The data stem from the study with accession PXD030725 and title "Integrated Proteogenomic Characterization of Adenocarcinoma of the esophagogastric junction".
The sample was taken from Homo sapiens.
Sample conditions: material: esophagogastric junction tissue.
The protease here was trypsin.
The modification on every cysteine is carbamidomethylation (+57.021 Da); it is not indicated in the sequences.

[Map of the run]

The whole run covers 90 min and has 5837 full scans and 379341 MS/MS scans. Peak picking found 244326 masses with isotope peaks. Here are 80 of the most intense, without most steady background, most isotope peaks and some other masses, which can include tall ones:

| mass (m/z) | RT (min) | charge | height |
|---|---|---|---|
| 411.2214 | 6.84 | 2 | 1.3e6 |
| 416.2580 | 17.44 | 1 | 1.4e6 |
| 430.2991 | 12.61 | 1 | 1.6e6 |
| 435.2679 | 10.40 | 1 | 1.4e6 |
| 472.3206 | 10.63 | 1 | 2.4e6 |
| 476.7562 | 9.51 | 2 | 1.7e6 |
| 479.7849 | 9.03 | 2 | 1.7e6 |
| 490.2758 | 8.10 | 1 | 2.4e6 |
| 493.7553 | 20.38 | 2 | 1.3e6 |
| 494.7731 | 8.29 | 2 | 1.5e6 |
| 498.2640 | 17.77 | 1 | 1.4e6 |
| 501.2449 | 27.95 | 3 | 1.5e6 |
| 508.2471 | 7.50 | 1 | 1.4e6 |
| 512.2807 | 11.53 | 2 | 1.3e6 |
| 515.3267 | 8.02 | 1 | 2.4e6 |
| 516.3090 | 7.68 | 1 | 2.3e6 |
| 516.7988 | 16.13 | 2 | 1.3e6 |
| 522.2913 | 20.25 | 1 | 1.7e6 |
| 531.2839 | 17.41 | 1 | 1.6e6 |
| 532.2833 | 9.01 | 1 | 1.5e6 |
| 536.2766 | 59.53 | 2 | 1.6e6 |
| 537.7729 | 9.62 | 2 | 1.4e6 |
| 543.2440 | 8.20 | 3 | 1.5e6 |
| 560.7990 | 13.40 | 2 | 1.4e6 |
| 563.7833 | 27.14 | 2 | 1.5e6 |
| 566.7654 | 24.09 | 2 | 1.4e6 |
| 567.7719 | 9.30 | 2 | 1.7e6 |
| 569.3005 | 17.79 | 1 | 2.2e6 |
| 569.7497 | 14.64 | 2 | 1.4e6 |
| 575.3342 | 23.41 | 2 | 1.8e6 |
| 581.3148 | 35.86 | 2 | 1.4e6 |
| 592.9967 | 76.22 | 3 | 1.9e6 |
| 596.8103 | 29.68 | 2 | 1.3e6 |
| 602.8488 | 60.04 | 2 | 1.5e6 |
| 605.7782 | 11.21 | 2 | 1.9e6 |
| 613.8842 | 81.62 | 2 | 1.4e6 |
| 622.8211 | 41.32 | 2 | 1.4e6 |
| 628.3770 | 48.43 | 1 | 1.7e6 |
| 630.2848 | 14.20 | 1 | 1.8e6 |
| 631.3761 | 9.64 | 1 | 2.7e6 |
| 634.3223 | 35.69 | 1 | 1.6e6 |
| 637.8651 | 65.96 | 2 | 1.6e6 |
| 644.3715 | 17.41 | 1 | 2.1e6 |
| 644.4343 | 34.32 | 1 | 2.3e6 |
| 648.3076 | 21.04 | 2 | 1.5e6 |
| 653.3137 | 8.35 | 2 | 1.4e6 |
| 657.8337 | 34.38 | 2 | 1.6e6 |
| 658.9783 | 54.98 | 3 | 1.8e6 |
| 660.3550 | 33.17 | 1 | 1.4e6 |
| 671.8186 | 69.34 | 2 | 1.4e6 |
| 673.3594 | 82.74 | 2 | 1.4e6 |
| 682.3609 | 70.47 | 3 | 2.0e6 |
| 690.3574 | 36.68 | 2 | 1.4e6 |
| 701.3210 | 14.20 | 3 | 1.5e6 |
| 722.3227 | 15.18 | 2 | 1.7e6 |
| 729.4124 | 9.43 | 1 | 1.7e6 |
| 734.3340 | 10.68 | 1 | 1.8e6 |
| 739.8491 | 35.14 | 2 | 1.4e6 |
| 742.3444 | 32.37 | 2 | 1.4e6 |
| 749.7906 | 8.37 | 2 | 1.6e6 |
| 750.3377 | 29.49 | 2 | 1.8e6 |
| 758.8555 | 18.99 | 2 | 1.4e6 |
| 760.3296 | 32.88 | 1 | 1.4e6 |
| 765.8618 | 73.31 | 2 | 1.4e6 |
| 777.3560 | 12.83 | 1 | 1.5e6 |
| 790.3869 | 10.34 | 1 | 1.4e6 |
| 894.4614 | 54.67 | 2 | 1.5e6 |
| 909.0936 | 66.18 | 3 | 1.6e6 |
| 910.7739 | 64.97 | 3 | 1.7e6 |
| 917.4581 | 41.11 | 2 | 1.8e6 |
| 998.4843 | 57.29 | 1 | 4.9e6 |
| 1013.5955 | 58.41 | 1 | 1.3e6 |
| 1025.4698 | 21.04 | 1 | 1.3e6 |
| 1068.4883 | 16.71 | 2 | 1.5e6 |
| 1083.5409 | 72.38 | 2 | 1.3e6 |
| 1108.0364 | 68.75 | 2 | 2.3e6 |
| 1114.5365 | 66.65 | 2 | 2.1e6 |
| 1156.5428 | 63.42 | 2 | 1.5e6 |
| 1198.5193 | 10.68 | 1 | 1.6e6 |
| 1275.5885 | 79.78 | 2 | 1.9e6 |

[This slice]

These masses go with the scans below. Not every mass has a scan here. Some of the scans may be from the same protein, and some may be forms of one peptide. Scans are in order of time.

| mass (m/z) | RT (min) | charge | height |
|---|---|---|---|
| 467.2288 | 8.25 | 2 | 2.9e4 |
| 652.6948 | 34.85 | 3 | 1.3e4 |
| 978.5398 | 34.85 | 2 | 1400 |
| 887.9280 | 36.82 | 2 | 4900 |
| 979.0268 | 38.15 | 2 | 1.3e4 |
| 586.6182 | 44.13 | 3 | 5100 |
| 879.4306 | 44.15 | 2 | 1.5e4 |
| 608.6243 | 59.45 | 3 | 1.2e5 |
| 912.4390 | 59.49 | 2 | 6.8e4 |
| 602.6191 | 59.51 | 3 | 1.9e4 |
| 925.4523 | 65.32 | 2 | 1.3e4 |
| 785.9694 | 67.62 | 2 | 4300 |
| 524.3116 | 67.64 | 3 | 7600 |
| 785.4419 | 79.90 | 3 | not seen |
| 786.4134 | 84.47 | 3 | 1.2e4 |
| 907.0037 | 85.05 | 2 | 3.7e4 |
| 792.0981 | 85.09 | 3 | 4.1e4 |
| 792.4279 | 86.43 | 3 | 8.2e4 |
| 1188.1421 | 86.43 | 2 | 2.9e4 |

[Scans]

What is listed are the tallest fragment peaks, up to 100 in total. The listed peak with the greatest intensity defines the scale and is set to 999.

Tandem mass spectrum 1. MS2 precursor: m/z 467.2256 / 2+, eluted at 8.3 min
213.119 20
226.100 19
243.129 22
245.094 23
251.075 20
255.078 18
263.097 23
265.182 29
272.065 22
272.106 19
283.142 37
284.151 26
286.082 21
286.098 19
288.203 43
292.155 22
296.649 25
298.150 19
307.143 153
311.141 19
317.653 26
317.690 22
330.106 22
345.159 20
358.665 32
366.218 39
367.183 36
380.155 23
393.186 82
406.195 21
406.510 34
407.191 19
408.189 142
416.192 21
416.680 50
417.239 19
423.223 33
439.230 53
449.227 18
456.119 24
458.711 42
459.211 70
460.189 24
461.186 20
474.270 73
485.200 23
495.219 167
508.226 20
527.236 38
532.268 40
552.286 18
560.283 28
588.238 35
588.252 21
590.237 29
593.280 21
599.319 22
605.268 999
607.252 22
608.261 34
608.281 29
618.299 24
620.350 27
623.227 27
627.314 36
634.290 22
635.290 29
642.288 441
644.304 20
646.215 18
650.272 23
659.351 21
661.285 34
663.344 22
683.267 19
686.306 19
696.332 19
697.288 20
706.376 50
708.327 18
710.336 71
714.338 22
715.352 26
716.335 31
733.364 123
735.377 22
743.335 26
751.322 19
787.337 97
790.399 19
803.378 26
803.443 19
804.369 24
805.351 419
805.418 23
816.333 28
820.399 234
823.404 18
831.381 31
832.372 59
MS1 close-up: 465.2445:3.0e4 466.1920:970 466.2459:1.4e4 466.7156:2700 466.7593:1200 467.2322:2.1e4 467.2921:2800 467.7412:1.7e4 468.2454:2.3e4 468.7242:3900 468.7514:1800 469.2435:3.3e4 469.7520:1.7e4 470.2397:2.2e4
Peptide: KYFSTCK
Chance of being right: 0.99
Source protein: Periostin (POSTN, Q15063)
Peak annotations:
- y2, 307.143
- y3, 408.189
- y4, 495.219
- y5, 642.288
- y6, 805.351
- b3, 439.230
- b5, 627.314
- b6, 787.337
- a5, 599.319
- parent-NH3 2+, 458.711

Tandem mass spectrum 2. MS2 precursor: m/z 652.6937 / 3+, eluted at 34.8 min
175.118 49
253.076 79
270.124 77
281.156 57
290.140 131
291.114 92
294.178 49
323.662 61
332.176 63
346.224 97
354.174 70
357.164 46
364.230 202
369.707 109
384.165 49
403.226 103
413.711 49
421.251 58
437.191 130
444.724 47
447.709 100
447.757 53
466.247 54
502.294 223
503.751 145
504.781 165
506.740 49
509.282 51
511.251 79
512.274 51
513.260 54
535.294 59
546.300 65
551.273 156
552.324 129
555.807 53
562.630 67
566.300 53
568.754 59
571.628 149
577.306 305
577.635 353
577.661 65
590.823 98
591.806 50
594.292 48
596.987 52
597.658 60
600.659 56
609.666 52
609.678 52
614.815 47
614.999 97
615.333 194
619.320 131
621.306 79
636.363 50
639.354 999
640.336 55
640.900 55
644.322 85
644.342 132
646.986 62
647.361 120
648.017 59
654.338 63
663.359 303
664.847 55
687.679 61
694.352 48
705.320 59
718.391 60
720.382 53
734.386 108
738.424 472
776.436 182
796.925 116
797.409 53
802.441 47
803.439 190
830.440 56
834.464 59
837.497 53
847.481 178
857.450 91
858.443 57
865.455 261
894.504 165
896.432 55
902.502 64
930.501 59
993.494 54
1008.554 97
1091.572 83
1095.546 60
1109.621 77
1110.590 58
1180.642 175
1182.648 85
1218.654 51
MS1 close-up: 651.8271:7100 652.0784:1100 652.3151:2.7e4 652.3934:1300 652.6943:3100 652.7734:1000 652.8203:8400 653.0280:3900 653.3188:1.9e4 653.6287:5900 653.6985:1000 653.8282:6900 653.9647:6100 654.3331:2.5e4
Peptide: IIHGNQIATNGVVHVIDR
Chance of being right: 0.99
Source protein: Periostin (POSTN, Q15063)
Peak annotations:
- y1, 175.118
- y2, 290.140
- y3, 403.226
- y4, 502.294
- y5, 639.354
- y6, 738.424
- y7, 837.497
- y8, 894.504
- y8 2+, 447.757
- y9, 1008.554
- y9 2+, 504.781
- y10, 1109.621
- y11, 1180.642
- y11 2+, 590.823
- y12 2+, 647.361
- y15 2+, 796.925
- y16 2+, 865.455
- y16 3+, 577.306
- y17 3+, 614.999
- b3, 364.230
- b4, 421.251
- b5, 535.294
- b6, 663.359
- b6 2+, 332.176
- b7, 776.436
- b8, 847.481
- b12, 1218.654
- y10-H2O 2+, 546.300
- b3-H2O, 346.224
- b8-NH3, 830.440
- b9-H2O, 930.501
- b9-NH3 2+, 466.247
- int(HGNQ), 437.191
- y16 3+ 13C, 577.635
- y17 3+ 13C, 615.333

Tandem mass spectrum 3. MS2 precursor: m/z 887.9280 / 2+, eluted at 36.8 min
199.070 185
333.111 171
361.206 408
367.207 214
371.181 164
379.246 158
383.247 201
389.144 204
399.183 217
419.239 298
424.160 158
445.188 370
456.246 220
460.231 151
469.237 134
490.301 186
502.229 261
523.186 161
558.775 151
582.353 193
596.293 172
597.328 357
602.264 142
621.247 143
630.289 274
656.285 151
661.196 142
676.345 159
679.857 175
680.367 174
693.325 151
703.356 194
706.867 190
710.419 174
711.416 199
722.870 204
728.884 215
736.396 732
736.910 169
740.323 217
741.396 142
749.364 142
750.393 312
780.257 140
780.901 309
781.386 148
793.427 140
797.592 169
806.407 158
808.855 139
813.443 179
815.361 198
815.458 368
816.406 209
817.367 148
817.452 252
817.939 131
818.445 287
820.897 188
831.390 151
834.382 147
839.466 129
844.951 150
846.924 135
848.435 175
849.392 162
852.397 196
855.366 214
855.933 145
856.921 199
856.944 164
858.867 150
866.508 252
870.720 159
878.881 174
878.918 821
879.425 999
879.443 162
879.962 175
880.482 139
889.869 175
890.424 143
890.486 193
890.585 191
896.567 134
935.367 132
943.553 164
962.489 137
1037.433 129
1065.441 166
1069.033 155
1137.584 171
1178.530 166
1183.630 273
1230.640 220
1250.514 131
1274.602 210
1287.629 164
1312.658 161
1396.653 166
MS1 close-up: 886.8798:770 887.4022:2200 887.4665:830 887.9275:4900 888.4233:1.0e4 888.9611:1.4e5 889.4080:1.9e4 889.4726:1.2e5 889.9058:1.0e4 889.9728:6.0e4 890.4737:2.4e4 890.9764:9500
Peptide: unknown

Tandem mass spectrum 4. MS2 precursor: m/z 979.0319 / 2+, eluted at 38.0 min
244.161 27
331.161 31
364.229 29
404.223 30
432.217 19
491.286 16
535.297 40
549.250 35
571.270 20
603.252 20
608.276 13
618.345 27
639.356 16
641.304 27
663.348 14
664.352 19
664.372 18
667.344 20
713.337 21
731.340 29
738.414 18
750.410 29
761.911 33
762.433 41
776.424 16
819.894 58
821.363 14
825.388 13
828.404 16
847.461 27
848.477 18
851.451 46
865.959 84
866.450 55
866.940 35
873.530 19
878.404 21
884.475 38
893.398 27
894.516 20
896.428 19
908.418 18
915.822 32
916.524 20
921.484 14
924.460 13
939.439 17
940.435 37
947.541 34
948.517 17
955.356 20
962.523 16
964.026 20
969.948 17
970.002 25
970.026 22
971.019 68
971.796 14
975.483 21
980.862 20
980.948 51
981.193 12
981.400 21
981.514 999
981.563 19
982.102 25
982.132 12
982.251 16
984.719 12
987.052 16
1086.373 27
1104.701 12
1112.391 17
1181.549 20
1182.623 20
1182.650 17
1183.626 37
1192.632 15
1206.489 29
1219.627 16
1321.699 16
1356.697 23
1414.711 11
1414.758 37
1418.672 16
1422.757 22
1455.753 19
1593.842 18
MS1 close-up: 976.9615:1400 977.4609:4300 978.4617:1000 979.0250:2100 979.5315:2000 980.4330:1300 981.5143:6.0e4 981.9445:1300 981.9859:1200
Relative to scan 2, this peptide measures about 0.99 Da heavier. Recurring here: that scan's b3, b5, b6, b7, y5, y6 and y8. Moved by the same mass, divided by the ion's charge: scan 2's b12 to 1219.627, y16 2+ to 865.959.
Peptide: IIHGNQIATN[Deamidated]GVVHVIDR
Chance of being right: 0.50
Source protein: Periostin (POSTN, Q15063), if the peptide is right
Peak annotations:
- y5, 639.356
- y6, 738.414
- y8, 894.516
- y13, 1422.757
- y15, 1593.842
- y16 2+, 865.959
- b3, 364.229
- b5, 535.297
- b6, 663.348
- b7, 776.424
- b8, 847.461
- b9, 948.517
- b12, 1219.627
- b14, 1455.753
- parent-H2O 2+, 970.026

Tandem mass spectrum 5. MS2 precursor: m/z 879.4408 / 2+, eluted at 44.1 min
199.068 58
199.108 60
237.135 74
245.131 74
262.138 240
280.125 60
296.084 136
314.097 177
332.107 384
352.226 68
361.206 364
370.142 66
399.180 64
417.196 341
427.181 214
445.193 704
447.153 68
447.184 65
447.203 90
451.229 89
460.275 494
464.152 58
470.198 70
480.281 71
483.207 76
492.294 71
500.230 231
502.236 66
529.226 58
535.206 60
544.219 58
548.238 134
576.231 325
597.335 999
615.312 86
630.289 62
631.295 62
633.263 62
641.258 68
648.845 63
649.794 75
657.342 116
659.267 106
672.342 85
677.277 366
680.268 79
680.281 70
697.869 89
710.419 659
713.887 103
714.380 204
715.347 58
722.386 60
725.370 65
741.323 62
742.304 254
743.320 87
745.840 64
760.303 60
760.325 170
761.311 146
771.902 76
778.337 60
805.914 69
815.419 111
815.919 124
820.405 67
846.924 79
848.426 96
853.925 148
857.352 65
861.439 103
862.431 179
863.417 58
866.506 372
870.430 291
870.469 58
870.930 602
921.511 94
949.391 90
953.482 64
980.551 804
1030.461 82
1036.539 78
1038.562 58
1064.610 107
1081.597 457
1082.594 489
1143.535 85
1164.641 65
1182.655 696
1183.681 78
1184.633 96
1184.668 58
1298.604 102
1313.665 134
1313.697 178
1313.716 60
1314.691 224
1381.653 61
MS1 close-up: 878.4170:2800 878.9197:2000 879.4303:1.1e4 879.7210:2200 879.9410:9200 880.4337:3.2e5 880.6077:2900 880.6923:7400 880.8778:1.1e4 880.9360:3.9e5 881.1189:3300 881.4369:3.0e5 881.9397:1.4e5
Peptide: ESDIMTTNGVIHVVDK
Chance of being right: 0.99
Source protein: Periostin (POSTN, Q15063)
Peak annotations:
- y2, 262.138
- y3, 361.206
- y4, 460.275
- y5, 597.335
- y6, 710.419
- y8, 866.506
- y9, 980.551
- y10, 1081.597
- y11, 1182.655
- y12, 1313.697
- y12 2+, 657.342
- y13 2+, 713.887
- b3, 332.107
- b4, 445.193
- b5, 576.231
- b6, 677.277
- b7, 778.337
- b9, 949.391
- b12, 1298.604
- b12 2+, 649.794
- y11-H2O, 1164.641
- y15-H2O 2+, 805.914
- b2-H2O, 199.068
- b3-H2O, 314.097
- b4-H2O, 427.181
- b6-H2O, 659.267
- b7-H2O, 760.325
- b10-H2O, 1030.461
- b11-H2O, 1143.535
- a4, 417.196
- a5, 548.238
- parent-H2O 2+, 870.430
- parent-NH3 2+, 870.930
- int(HV), 237.135
- int(IM), 245.131
- int(HVVD), 451.229
- y10 13C, 1082.594
- y12 13C, 1314.691

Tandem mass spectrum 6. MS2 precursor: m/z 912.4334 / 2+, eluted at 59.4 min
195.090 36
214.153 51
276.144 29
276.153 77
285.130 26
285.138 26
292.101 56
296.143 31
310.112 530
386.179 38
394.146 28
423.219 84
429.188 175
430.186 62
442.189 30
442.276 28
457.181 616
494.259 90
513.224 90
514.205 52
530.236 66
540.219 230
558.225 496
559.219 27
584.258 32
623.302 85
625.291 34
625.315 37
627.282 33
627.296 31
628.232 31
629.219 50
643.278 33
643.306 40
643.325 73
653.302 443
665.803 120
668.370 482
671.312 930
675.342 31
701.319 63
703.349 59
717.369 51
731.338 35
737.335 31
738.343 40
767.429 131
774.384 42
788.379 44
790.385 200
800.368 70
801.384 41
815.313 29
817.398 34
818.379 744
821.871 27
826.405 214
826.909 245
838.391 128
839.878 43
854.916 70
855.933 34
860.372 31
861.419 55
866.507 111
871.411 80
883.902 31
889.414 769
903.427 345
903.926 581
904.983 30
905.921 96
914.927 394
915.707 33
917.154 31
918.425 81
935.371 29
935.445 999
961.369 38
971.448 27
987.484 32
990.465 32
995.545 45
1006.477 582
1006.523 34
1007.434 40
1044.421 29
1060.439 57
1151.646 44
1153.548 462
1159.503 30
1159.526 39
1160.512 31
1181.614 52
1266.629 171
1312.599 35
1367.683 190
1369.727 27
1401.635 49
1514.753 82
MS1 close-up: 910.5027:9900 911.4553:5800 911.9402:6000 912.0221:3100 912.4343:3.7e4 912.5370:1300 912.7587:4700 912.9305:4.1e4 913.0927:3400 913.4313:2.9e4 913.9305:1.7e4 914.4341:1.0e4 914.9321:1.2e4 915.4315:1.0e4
Peptide: DGHFTLFAPTNEAFEK
Chance of being right: 0.99
Source protein: Periostin (POSTN, Q15063)
Peak annotations:
- y2, 276.153
- y3, 423.219
- y4, 494.259
- y5, 623.302
- y6, 737.335
- y7, 838.391
- y8, 935.445
- y9, 1006.477
- y10, 1153.548
- y11, 1266.629
- y12, 1367.683
- y13, 1514.753
- y14 2+, 826.405
- y15 2+, 854.916
- b3, 310.112
- b4, 457.181
- b5, 558.225
- b6, 671.312
- b7, 818.379
- b8, 889.414
- b12 2+, 665.803
- b13, 1401.635
- b13 2+, 701.319
- y12-H2O 2+, 675.342
- y14-H2O 2+, 817.398
- b3-H2O, 292.101
- b5-H2O, 540.219
- b6-H2O, 653.302
- b7-H2O, 800.368
- b8-H2O, 871.411
- b12-H2O, 1312.599
- a4, 429.188
- a5, 530.236
- a7, 790.385
- a8, 861.419
- parent-H2O 2+, 903.427
- int(HFT), 386.179
- int(PTNE), 442.189
- int(PTNEA), 513.224
- y14 2+ 13C, 826.909
- parent-H2O 2+ 13C, 903.926

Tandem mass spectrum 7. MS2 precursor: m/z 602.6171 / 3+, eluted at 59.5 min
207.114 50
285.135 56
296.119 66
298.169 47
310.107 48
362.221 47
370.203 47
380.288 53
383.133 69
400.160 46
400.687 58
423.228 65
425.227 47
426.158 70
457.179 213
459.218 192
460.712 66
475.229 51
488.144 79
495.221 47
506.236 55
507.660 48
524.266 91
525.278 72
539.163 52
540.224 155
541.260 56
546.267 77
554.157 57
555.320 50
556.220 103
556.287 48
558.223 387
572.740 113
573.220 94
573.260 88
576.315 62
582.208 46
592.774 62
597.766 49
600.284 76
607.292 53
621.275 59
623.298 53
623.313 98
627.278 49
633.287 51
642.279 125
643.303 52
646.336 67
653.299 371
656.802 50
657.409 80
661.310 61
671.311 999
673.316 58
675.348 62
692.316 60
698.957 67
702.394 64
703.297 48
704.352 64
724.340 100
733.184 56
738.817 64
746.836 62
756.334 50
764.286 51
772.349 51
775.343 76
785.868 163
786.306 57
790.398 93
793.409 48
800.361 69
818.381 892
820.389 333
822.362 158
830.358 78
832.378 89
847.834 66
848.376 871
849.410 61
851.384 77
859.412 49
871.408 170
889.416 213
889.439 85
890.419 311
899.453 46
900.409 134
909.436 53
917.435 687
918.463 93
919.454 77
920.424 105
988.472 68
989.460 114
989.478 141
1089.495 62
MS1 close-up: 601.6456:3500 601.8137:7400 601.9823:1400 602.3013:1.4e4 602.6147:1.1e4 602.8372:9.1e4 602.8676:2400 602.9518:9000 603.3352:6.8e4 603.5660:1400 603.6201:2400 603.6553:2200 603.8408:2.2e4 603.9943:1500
Compared with scan 6, the neutral mass is about 18.02 Da lighter. The peaks in common include that scan's b4, b5, b6, b7, b8, y3 and y5. Shifted by that mass, divided by the ion's charge: scan 6's b12 2+ to 656.802, b13 2+ to 692.316, y8 to 917.435, y9 to 988.472.
Peptide: DGHFTLFAPT[Dehydrated]NEAFEK
Chance of being right: 0.80
Close rivals: DGHFTLFAPTNE[Dehydrated]AFEK, 0.05
Source protein: Periostin (POSTN, Q15063)
Peak annotations for the leading candidate:
- y3, 423.228
- y5, 623.298
- y7, 820.389
- y8, 917.435
- y8 2+, 459.218
- y9, 988.472
- y12 2+, 675.348
- b4, 457.179
- b5, 558.223
- b6, 671.311
- b7, 818.381
- b8, 889.416
- b12 2+, 656.802
- b13 2+, 692.316
- y8-NH3, 900.409
- b5-H2O, 540.224
- b6-H2O, 653.299
- b7-H2O, 800.361
- b7-H2O 2+, 400.687
- b8-H2O, 871.408
- int(HF), 285.135
- int(PT[Dehydrated]NEA), 495.221

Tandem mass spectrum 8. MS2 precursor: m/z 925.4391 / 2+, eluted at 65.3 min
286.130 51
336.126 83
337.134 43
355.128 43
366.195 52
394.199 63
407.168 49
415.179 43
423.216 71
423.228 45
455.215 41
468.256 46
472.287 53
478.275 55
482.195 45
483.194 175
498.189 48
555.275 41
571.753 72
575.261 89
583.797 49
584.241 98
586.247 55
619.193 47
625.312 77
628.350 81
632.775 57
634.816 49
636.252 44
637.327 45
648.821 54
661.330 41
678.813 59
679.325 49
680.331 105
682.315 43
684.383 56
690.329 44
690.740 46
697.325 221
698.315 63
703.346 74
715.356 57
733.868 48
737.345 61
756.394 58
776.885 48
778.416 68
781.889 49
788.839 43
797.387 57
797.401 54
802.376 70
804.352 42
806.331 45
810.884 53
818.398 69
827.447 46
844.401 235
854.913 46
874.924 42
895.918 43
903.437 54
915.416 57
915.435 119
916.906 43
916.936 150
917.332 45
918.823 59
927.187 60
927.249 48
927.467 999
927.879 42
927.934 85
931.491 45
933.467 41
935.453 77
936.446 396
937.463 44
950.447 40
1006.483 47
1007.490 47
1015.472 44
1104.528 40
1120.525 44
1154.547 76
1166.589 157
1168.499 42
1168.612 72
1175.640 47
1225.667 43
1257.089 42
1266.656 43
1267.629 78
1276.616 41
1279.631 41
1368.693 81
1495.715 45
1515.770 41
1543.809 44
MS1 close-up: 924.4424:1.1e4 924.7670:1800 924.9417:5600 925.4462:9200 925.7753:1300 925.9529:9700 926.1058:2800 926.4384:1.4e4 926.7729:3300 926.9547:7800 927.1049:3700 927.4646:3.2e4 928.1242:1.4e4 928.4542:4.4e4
Relative to scan 6, the neutral mass is about 26.01 Da heavier. Recurring here: scan 6's y3, y6, y8, y9, y11 and y15 2+. Shifted by that mass: that scan's b3 to 336.126, b4 to 483.194, b5 to 584.241, b6 to 697.325, b7 to 844.401.
Peptide: [Delta:H(2)C(2)]-DGHFTLFAPTNEAFEK
Chance of being right: 0.65
Source protein: Periostin (POSTN, Q15063), if the peptide is right
Peak annotations:
- y3, 423.228
- y6, 737.345
- y8, 935.453
- y9, 1006.483
- y11, 1266.656
- y15 2+, 854.913
- b3, 336.126
- b4, 483.194
- b5, 584.241
- b6, 697.325
- b7, 844.401
- b8, 915.435
- b12 2+, 678.813
- y11-NH3 2+, 625.312
- b6-H2O, 679.325
- parent-NH3 2+, 916.936
- y9 13C, 1007.490

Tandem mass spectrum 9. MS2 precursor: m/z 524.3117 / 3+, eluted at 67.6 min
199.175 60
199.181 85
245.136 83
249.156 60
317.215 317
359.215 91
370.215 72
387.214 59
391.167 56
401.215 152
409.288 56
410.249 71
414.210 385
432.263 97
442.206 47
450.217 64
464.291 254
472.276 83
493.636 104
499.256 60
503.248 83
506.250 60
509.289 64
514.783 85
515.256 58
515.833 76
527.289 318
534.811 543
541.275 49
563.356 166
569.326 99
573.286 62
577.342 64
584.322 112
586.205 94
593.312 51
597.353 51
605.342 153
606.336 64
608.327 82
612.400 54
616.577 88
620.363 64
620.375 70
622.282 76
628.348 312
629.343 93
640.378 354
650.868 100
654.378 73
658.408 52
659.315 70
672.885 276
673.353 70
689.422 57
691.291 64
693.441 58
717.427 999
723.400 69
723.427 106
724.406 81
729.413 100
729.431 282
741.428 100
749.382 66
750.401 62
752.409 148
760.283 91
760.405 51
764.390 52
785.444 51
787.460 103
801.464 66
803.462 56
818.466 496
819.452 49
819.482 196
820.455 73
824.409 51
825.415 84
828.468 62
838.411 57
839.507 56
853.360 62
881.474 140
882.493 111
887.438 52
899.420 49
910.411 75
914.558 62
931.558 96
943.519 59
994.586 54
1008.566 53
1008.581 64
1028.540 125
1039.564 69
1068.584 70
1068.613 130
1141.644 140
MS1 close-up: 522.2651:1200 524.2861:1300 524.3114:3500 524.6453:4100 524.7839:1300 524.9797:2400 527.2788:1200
Peptide: IILYHLTPGVFIGK
Chance of being right: 0.99
Source protein: Periostin (POSTN, Q15063)
Peak annotations:
- y3, 317.215
- y4, 464.291
- y5, 563.356
- y6, 620.375
- y7, 717.427
- y7 2+, 359.215
- y8, 818.466
- y9, 931.558
- y10, 1068.613
- y10 2+, 534.811
- y12 2+, 672.885
- y13 2+, 729.431
- b5, 640.378
- b9, 1008.581
- a2, 199.181
- int(PGVF), 401.215
- int(LYH), 414.210
- int(YHLT), 515.256

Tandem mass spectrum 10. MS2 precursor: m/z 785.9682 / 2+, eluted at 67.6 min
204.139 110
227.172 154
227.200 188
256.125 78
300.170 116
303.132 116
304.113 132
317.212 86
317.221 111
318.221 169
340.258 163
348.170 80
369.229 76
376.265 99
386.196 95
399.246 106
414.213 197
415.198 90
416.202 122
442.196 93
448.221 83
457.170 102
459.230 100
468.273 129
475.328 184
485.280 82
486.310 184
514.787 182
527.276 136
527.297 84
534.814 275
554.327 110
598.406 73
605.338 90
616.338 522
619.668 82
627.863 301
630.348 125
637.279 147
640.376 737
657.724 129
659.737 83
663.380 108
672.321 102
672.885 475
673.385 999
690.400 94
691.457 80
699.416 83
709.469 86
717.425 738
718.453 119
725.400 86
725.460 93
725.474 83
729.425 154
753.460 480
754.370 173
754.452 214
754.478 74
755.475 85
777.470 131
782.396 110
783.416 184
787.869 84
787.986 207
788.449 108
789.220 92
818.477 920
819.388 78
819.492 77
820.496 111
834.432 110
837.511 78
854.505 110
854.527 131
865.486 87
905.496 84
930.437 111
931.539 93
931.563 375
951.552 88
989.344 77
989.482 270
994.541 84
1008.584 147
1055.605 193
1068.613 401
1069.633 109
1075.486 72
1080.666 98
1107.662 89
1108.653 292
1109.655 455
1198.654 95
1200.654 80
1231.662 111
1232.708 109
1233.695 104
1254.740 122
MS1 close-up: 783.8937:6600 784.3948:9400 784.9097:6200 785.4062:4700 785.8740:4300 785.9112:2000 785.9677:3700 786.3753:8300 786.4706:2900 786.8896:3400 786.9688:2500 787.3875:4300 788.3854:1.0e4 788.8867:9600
The same neutral mass as scan 9, at another charge and at about the same time. Shared peaks include scan 9's y3, y7, y8, y9, y10, y10 2+, y12 2+ and y13 2+.
Peptide: IILYHLTPGVFIGK
Chance of being right: 0.99
Source protein: Periostin (POSTN, Q15063)
Peak annotations:
- y3, 317.221
- y7, 717.425
- y8, 818.477
- y9, 931.563
- y10, 1068.613
- y10 2+, 534.814
- y11, 1231.662
- y11 2+, 616.338
- y12 2+, 672.885
- y13 2+, 729.425
- b2, 227.172
- b3, 340.258
- b5, 640.376
- b6, 753.460
- b7, 854.505
- b8, 951.552
- b9, 1008.584
- b10, 1107.662
- b10 2+, 554.327
- b11, 1254.740
- b11 2+, 627.863
- parent-NH3 2+, 777.470
- int(LYH), 414.213
- int(ILYH), 527.297

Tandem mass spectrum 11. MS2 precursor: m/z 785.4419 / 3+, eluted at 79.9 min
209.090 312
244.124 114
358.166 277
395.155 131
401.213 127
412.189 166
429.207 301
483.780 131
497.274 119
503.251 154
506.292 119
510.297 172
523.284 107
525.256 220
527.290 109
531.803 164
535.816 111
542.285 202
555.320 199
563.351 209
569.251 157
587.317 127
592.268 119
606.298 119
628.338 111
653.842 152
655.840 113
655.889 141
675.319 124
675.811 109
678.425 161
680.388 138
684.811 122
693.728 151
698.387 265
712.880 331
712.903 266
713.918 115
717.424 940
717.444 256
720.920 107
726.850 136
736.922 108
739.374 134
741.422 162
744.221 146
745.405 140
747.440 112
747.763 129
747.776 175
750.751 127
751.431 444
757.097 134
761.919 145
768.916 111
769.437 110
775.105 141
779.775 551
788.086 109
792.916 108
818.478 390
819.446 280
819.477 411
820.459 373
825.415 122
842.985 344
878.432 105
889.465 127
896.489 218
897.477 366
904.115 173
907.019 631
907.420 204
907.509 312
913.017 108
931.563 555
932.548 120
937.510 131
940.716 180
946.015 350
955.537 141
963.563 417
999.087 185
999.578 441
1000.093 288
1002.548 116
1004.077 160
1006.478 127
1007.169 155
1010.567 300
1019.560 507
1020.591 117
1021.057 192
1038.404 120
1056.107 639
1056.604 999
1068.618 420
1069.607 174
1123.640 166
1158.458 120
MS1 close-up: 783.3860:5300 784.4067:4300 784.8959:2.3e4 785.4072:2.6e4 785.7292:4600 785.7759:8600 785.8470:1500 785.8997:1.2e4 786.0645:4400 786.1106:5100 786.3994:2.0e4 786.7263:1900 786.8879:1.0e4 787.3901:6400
Compared with scan 10, the neutral mass is about 783.38 Da heavier. Shared peaks include that scan's y7, y8, y9 and y10. Shifted by that mass, divided by the ion's charge: that scan's b2 to 1010.567 (b9 here), b3 to 1123.640 (b10 here), b10 2+ to 946.015 (b17 2+ here), b11 2+ to 1019.560 (b18 2+ here).
Peptide: DKNALQNIILYHLTPGVFIGK
Chance of being right: 0.99
Source protein: Periostin (POSTN, Q15063)
Peak annotations:
- y5, 563.351
- y7, 717.424
- y8, 818.478
- y9, 931.563
- y10, 1068.618
- y15 2+, 842.985
- y16 2+, 907.019
- y17 2+, 963.563
- y18 2+, 999.087
- y19 2+, 1056.107
- b3, 358.166
- b4, 429.207
- b5, 542.285
- b8, 897.477
- b9, 1010.567
- b10, 1123.640
- b13 2+, 768.916
- b14 2+, 819.446
- b16 2+, 896.489
- b17 2+, 946.015
- b18 2+, 1019.560
- y13-NH3 2+, 720.920
- b4-NH3, 412.189
- b9-NH3 2+, 497.274
- b17-NH3 2+, 937.510
- a4, 401.213
- parent-NH3 3+, 779.775
- y8 13C, 819.477
- y19 2+ 13C, 1056.604

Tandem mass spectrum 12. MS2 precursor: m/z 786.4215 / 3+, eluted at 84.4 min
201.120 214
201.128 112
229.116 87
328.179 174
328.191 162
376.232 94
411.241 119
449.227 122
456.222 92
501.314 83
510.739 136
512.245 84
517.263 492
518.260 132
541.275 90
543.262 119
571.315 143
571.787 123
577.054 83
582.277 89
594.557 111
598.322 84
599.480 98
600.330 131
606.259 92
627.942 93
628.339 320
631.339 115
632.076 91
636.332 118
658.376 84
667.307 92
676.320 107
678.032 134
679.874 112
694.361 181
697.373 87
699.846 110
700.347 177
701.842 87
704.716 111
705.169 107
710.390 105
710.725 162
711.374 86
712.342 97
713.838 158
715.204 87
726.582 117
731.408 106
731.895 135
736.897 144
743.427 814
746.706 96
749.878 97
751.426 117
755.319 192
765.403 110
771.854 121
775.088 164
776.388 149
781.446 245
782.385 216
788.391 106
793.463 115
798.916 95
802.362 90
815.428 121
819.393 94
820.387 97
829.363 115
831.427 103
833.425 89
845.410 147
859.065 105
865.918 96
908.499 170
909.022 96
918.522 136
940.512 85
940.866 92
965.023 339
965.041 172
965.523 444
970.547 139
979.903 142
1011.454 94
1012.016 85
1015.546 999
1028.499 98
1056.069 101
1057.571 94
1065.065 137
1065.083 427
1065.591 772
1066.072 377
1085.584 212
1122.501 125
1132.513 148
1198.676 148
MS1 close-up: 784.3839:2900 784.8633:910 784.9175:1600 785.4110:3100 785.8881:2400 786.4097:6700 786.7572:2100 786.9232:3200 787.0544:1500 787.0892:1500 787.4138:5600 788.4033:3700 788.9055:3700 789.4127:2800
Peptide: DIVTNN[Ammonia-loss]GVIHLIDQVLIPDSAK
Chance of being right: 0.20
Close rivals: DIVTN[Ammonia-loss]NGVIHLIDQVLIPDSAK, 0.20
Source protein: Periostin (POSTN, Q15063), if the peptide is right
Peak annotations for the leading candidate:
- y5, 517.263
- y7, 743.427
- y9, 970.547
- y10, 1085.584
- y11, 1198.676
- y14 2+, 781.446
- y18 2+, 965.023
- y19 2+, 1015.546
- y20 2+, 1065.083
- y20 3+, 710.390
- b2, 229.116
- b3, 328.191
- b13 2+, 694.361
- y20-H2O 2+, 1056.069
- b10-H2O, 1028.499
- b11-NH3 2+, 571.787
- b12-NH3 2+, 628.339
- b14-NH3 2+, 749.878
- b15-H2O 2+, 798.916
- a2, 201.120
- y20 3+ 13C, 710.725
- y18 2+ 13C, 965.523
- y20 2+ 13C, 1065.591

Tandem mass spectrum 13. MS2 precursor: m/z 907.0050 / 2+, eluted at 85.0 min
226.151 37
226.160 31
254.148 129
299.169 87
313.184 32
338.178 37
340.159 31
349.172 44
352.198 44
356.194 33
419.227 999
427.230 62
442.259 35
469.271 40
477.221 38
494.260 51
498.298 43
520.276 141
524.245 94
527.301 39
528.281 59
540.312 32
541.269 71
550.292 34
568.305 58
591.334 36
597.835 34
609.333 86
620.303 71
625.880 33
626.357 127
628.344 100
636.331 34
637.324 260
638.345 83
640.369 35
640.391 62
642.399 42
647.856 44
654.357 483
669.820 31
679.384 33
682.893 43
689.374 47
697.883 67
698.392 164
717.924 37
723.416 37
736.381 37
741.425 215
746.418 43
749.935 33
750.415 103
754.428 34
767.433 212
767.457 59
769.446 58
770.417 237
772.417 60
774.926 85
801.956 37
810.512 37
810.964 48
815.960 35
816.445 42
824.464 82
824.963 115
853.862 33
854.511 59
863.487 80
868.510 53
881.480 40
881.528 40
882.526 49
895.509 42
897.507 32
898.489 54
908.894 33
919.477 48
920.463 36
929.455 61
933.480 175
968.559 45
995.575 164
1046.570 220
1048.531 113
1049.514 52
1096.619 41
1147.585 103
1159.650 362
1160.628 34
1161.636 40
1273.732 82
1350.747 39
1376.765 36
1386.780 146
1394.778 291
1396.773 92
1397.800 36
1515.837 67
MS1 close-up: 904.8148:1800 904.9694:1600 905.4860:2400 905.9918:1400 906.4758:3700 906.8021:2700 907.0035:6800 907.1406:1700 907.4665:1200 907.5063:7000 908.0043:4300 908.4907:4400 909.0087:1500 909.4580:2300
Peptide: NALQNIILYHLTPGVF
Chance of being right: 0.99
Source protein: Periostin (POSTN, Q15063)
Peak annotations:
- y4, 419.227
- y5, 520.276
- y7, 770.417
- y8, 933.480
- y9, 1046.570
- y10, 1159.650
- y12, 1386.780
- b3, 299.169
- b4, 427.230
- b5, 541.269
- b6, 654.357
- b7, 767.433
- b12, 1394.778
- b12 2+, 697.883
- b13 2+, 746.418
- b14 2+, 774.926
- b15 2+, 824.464
- b5-NH3, 524.245
- b6-NH3, 637.324
- b7-NH3, 750.415
- b8-NH3, 863.487
- b12-H2O, 1376.765
- b12-NH3 2+, 689.374
- b15-NH3 2+, 815.960
- a6, 626.357
- parent-NH3 2+, 898.489
- int(PGV), 254.148
- int(ALQ), 313.184
- int(HLT), 352.198
- int(LQN), 356.194
- int(ILYH), 527.301
- b15 2+ 13C, 824.963

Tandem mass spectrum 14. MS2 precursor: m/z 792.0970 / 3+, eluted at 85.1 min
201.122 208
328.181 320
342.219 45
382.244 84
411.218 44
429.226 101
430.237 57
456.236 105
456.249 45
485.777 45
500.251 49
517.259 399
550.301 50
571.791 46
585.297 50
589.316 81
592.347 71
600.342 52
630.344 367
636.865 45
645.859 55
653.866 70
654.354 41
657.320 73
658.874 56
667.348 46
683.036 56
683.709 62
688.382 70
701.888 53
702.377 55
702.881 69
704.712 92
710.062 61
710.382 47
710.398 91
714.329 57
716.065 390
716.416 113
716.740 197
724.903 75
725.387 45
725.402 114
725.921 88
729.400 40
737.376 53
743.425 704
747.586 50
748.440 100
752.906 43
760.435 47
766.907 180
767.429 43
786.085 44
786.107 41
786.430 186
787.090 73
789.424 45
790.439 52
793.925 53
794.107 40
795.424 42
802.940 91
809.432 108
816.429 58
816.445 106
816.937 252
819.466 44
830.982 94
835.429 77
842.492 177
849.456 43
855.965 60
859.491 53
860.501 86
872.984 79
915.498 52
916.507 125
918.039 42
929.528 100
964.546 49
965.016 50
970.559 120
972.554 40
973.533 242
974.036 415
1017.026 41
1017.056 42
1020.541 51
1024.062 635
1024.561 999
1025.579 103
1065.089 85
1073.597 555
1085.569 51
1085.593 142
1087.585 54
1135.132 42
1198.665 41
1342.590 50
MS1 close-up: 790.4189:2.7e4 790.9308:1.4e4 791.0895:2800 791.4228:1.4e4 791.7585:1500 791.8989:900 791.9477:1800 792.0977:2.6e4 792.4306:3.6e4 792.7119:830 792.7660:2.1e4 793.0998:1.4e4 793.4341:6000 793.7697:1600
Peptide: DIVTNNGVIHLIDQVLIPDSAK
Chance of being right: 0.99
Source protein: Periostin (POSTN, Q15063)
Peak annotations:
- y5, 517.259
- y6, 630.344
- y7, 743.425
- y8, 842.492
- y9, 970.559
- y9 2+, 485.777
- y10, 1085.593
- y11, 1198.665
- y13 2+, 724.903
- y15 2+, 830.982
- y16 2+, 859.491
- y17 2+, 916.507
- y18 2+, 973.533
- y19 2+, 1024.062
- y20 2+, 1073.597
- y20 3+, 716.065
- b3, 328.181
- b4, 429.226
- b6, 657.320
- b7, 714.329
- b13 2+, 702.881
- b14 2+, 766.907
- b15 2+, 816.445
- b16 2+, 872.984
- b17 2+, 929.528
- y18-H2O 2+, 964.546
- y18-NH3 2+, 965.016
- y20-NH3 2+, 1065.089
- b4-H2O, 411.218
- a2, 201.122
- parent-H2O 3+, 786.107
- parent-NH3 3+, 786.430
- y13 2+ 13C, 725.402
- y18 2+ 13C, 974.036
- y19 2+ 13C, 1024.561

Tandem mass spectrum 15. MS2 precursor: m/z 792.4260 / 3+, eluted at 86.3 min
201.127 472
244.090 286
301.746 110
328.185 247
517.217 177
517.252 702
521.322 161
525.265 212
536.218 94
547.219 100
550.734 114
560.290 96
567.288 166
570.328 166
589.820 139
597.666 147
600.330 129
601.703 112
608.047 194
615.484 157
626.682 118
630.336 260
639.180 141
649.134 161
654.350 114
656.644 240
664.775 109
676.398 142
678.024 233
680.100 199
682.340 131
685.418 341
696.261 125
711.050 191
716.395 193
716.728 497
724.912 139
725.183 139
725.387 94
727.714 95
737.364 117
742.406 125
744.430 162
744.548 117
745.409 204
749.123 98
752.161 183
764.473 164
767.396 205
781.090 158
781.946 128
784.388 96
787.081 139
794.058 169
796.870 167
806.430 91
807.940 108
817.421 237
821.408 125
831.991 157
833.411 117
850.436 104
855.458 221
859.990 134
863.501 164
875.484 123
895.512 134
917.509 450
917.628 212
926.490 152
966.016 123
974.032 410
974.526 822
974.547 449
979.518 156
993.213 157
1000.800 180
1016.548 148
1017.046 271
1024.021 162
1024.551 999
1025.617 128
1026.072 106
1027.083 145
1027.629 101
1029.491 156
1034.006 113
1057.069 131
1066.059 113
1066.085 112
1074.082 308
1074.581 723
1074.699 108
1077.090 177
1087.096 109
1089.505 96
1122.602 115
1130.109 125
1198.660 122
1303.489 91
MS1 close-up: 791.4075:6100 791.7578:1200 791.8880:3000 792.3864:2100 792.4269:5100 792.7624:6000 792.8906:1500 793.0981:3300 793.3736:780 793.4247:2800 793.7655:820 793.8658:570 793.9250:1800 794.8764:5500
Compared with scan 14, the neutral mass is about 0.99 Da heavier. The peaks in common include scan 14's b3, y5, y6, y11 and y13 2+. Moved by the same mass, divided by the ion's charge: scan 14's b14 2+ to 767.396, y18 2+ to 974.032, y19 2+ to 1024.551, y20 2+ to 1074.082.
Peptide: DIVTNN[Deamidated]GVIHLIDQVLIPDSAK
Chance of being right: 0.55
Close rivals: DIVTNNGVIHLIDQ[Deamidated]VLIPDSAK, 0.05
Source protein: Periostin (POSTN, Q15063), if the peptide is right
Peak annotations for the leading candidate:
- y5, 517.252
- y6, 630.336
- y11, 1198.660
- y13 2+, 724.912
- y18 2+, 974.032
- y19 2+, 1024.551
- y20 2+, 1074.082
- b3, 328.185
- b14 2+, 767.396
- y13-NH3 2+, 716.395
- b5-H2O, 525.265
- y18 2+ 13C, 974.526
- y20 2+ 13C, 1074.581

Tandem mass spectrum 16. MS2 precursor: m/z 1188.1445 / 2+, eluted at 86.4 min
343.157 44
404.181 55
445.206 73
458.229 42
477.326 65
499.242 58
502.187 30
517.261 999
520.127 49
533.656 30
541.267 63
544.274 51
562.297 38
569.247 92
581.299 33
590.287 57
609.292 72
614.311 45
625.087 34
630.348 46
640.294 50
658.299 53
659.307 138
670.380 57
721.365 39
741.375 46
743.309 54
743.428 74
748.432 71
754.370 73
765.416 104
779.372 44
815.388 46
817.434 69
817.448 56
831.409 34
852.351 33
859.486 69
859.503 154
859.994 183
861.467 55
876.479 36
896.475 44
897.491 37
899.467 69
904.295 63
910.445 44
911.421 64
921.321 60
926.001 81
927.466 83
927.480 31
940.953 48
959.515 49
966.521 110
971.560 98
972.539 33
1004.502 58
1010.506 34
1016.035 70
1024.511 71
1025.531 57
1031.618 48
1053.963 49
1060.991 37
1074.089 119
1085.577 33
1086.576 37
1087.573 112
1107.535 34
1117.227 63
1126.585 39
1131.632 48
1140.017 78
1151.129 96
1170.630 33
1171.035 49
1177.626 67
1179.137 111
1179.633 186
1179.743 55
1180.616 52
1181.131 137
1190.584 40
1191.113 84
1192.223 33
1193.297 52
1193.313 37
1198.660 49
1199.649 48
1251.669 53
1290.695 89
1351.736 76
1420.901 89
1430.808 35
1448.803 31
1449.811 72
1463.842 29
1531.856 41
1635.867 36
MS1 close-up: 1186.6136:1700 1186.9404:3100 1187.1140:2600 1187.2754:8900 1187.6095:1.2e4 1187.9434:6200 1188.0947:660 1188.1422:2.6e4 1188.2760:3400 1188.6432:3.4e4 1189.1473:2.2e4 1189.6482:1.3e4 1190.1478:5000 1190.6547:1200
Peptide: DIVTNN[Deamidated]GVIHLIDQVLIPDSAK
Chance of being right: 0.35
Source protein: Periostin (POSTN, Q15063), if the peptide is right
Peak annotations:
- y5, 517.261
- y6, 630.348
- y7, 743.428
- y10, 1085.577
- y11, 1198.660
- y13, 1448.803
- y16 2+, 859.503
- y20 2+, 1074.089
- b6, 658.299
- b9, 927.480
- b11, 1177.626
- b12, 1290.695
- y5-H2O, 499.242
- y13-H2O, 1430.808
- y19-NH3 2+, 1016.035
- b6-H2O, 640.294
- b9-NH3, 910.445
- parent-H2O 2+, 1179.137
- parent-NH3 2+, 1179.633
- y10 13C, 1086.576

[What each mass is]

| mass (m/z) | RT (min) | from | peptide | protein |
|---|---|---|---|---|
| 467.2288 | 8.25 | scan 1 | KYFSTCK | POSTN |
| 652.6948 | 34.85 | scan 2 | IIHGNQIATNGVVHVIDR | POSTN |
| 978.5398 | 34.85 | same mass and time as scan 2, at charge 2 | IIHGNQIATNGVVHVIDR | POSTN |
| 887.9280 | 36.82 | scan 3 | unassigned | - |
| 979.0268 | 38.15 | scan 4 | IIHGNQIATN[Deamidated]GVVHVIDR (uncertain) | POSTN, if the peptide is right |
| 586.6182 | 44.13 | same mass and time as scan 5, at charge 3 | ESDIMTTNGVIHVVDK | POSTN |
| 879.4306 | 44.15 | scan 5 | ESDIMTTNGVIHVVDK | POSTN |
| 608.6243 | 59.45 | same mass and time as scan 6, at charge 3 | DGHFTLFAPTNEAFEK | POSTN |
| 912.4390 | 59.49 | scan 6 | DGHFTLFAPTNEAFEK | POSTN |
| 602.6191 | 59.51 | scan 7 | DGHFTLFAPT[Dehydrated]NEAFEK (site uncertain) | POSTN |
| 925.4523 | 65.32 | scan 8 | [Delta:H(2)C(2)]-DGHFTLFAPTNEAFEK (uncertain) | POSTN, if the peptide is right |
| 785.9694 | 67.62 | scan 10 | IILYHLTPGVFIGK | POSTN |
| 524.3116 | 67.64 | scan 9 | IILYHLTPGVFIGK | POSTN |
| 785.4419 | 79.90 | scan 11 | DKNALQNIILYHLTPGVFIGK | POSTN |
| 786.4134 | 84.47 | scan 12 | DIVTNN[Ammonia-loss]GVIHLIDQVLIPDSAK (only a guess) | POSTN, if the peptide is right |
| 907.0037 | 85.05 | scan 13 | NALQNIILYHLTPGVF | POSTN |
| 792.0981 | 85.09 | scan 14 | DIVTNNGVIHLIDQVLIPDSAK | POSTN |
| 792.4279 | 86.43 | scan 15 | DIVTNN[Deamidated]GVIHLIDQVLIPDSAK (uncertain) | POSTN, if the peptide is right |
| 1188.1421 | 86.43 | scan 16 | DIVTNN[Deamidated]GVIHLIDQVLIPDSAK (only a guess) | POSTN, if the peptide is right |

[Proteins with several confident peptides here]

- Scans 1, 2, 5, 6, 7, 9, 10, 11, 13 and 14: 8 peptides of Periostin (POSTN, Q15063). These scans cover residues 55-61, 211-228, 266-281, 350-371, 555-575 and 611-626 of its 836 residues. Scans 4, 8, 12, 15 and 16 may belong here too.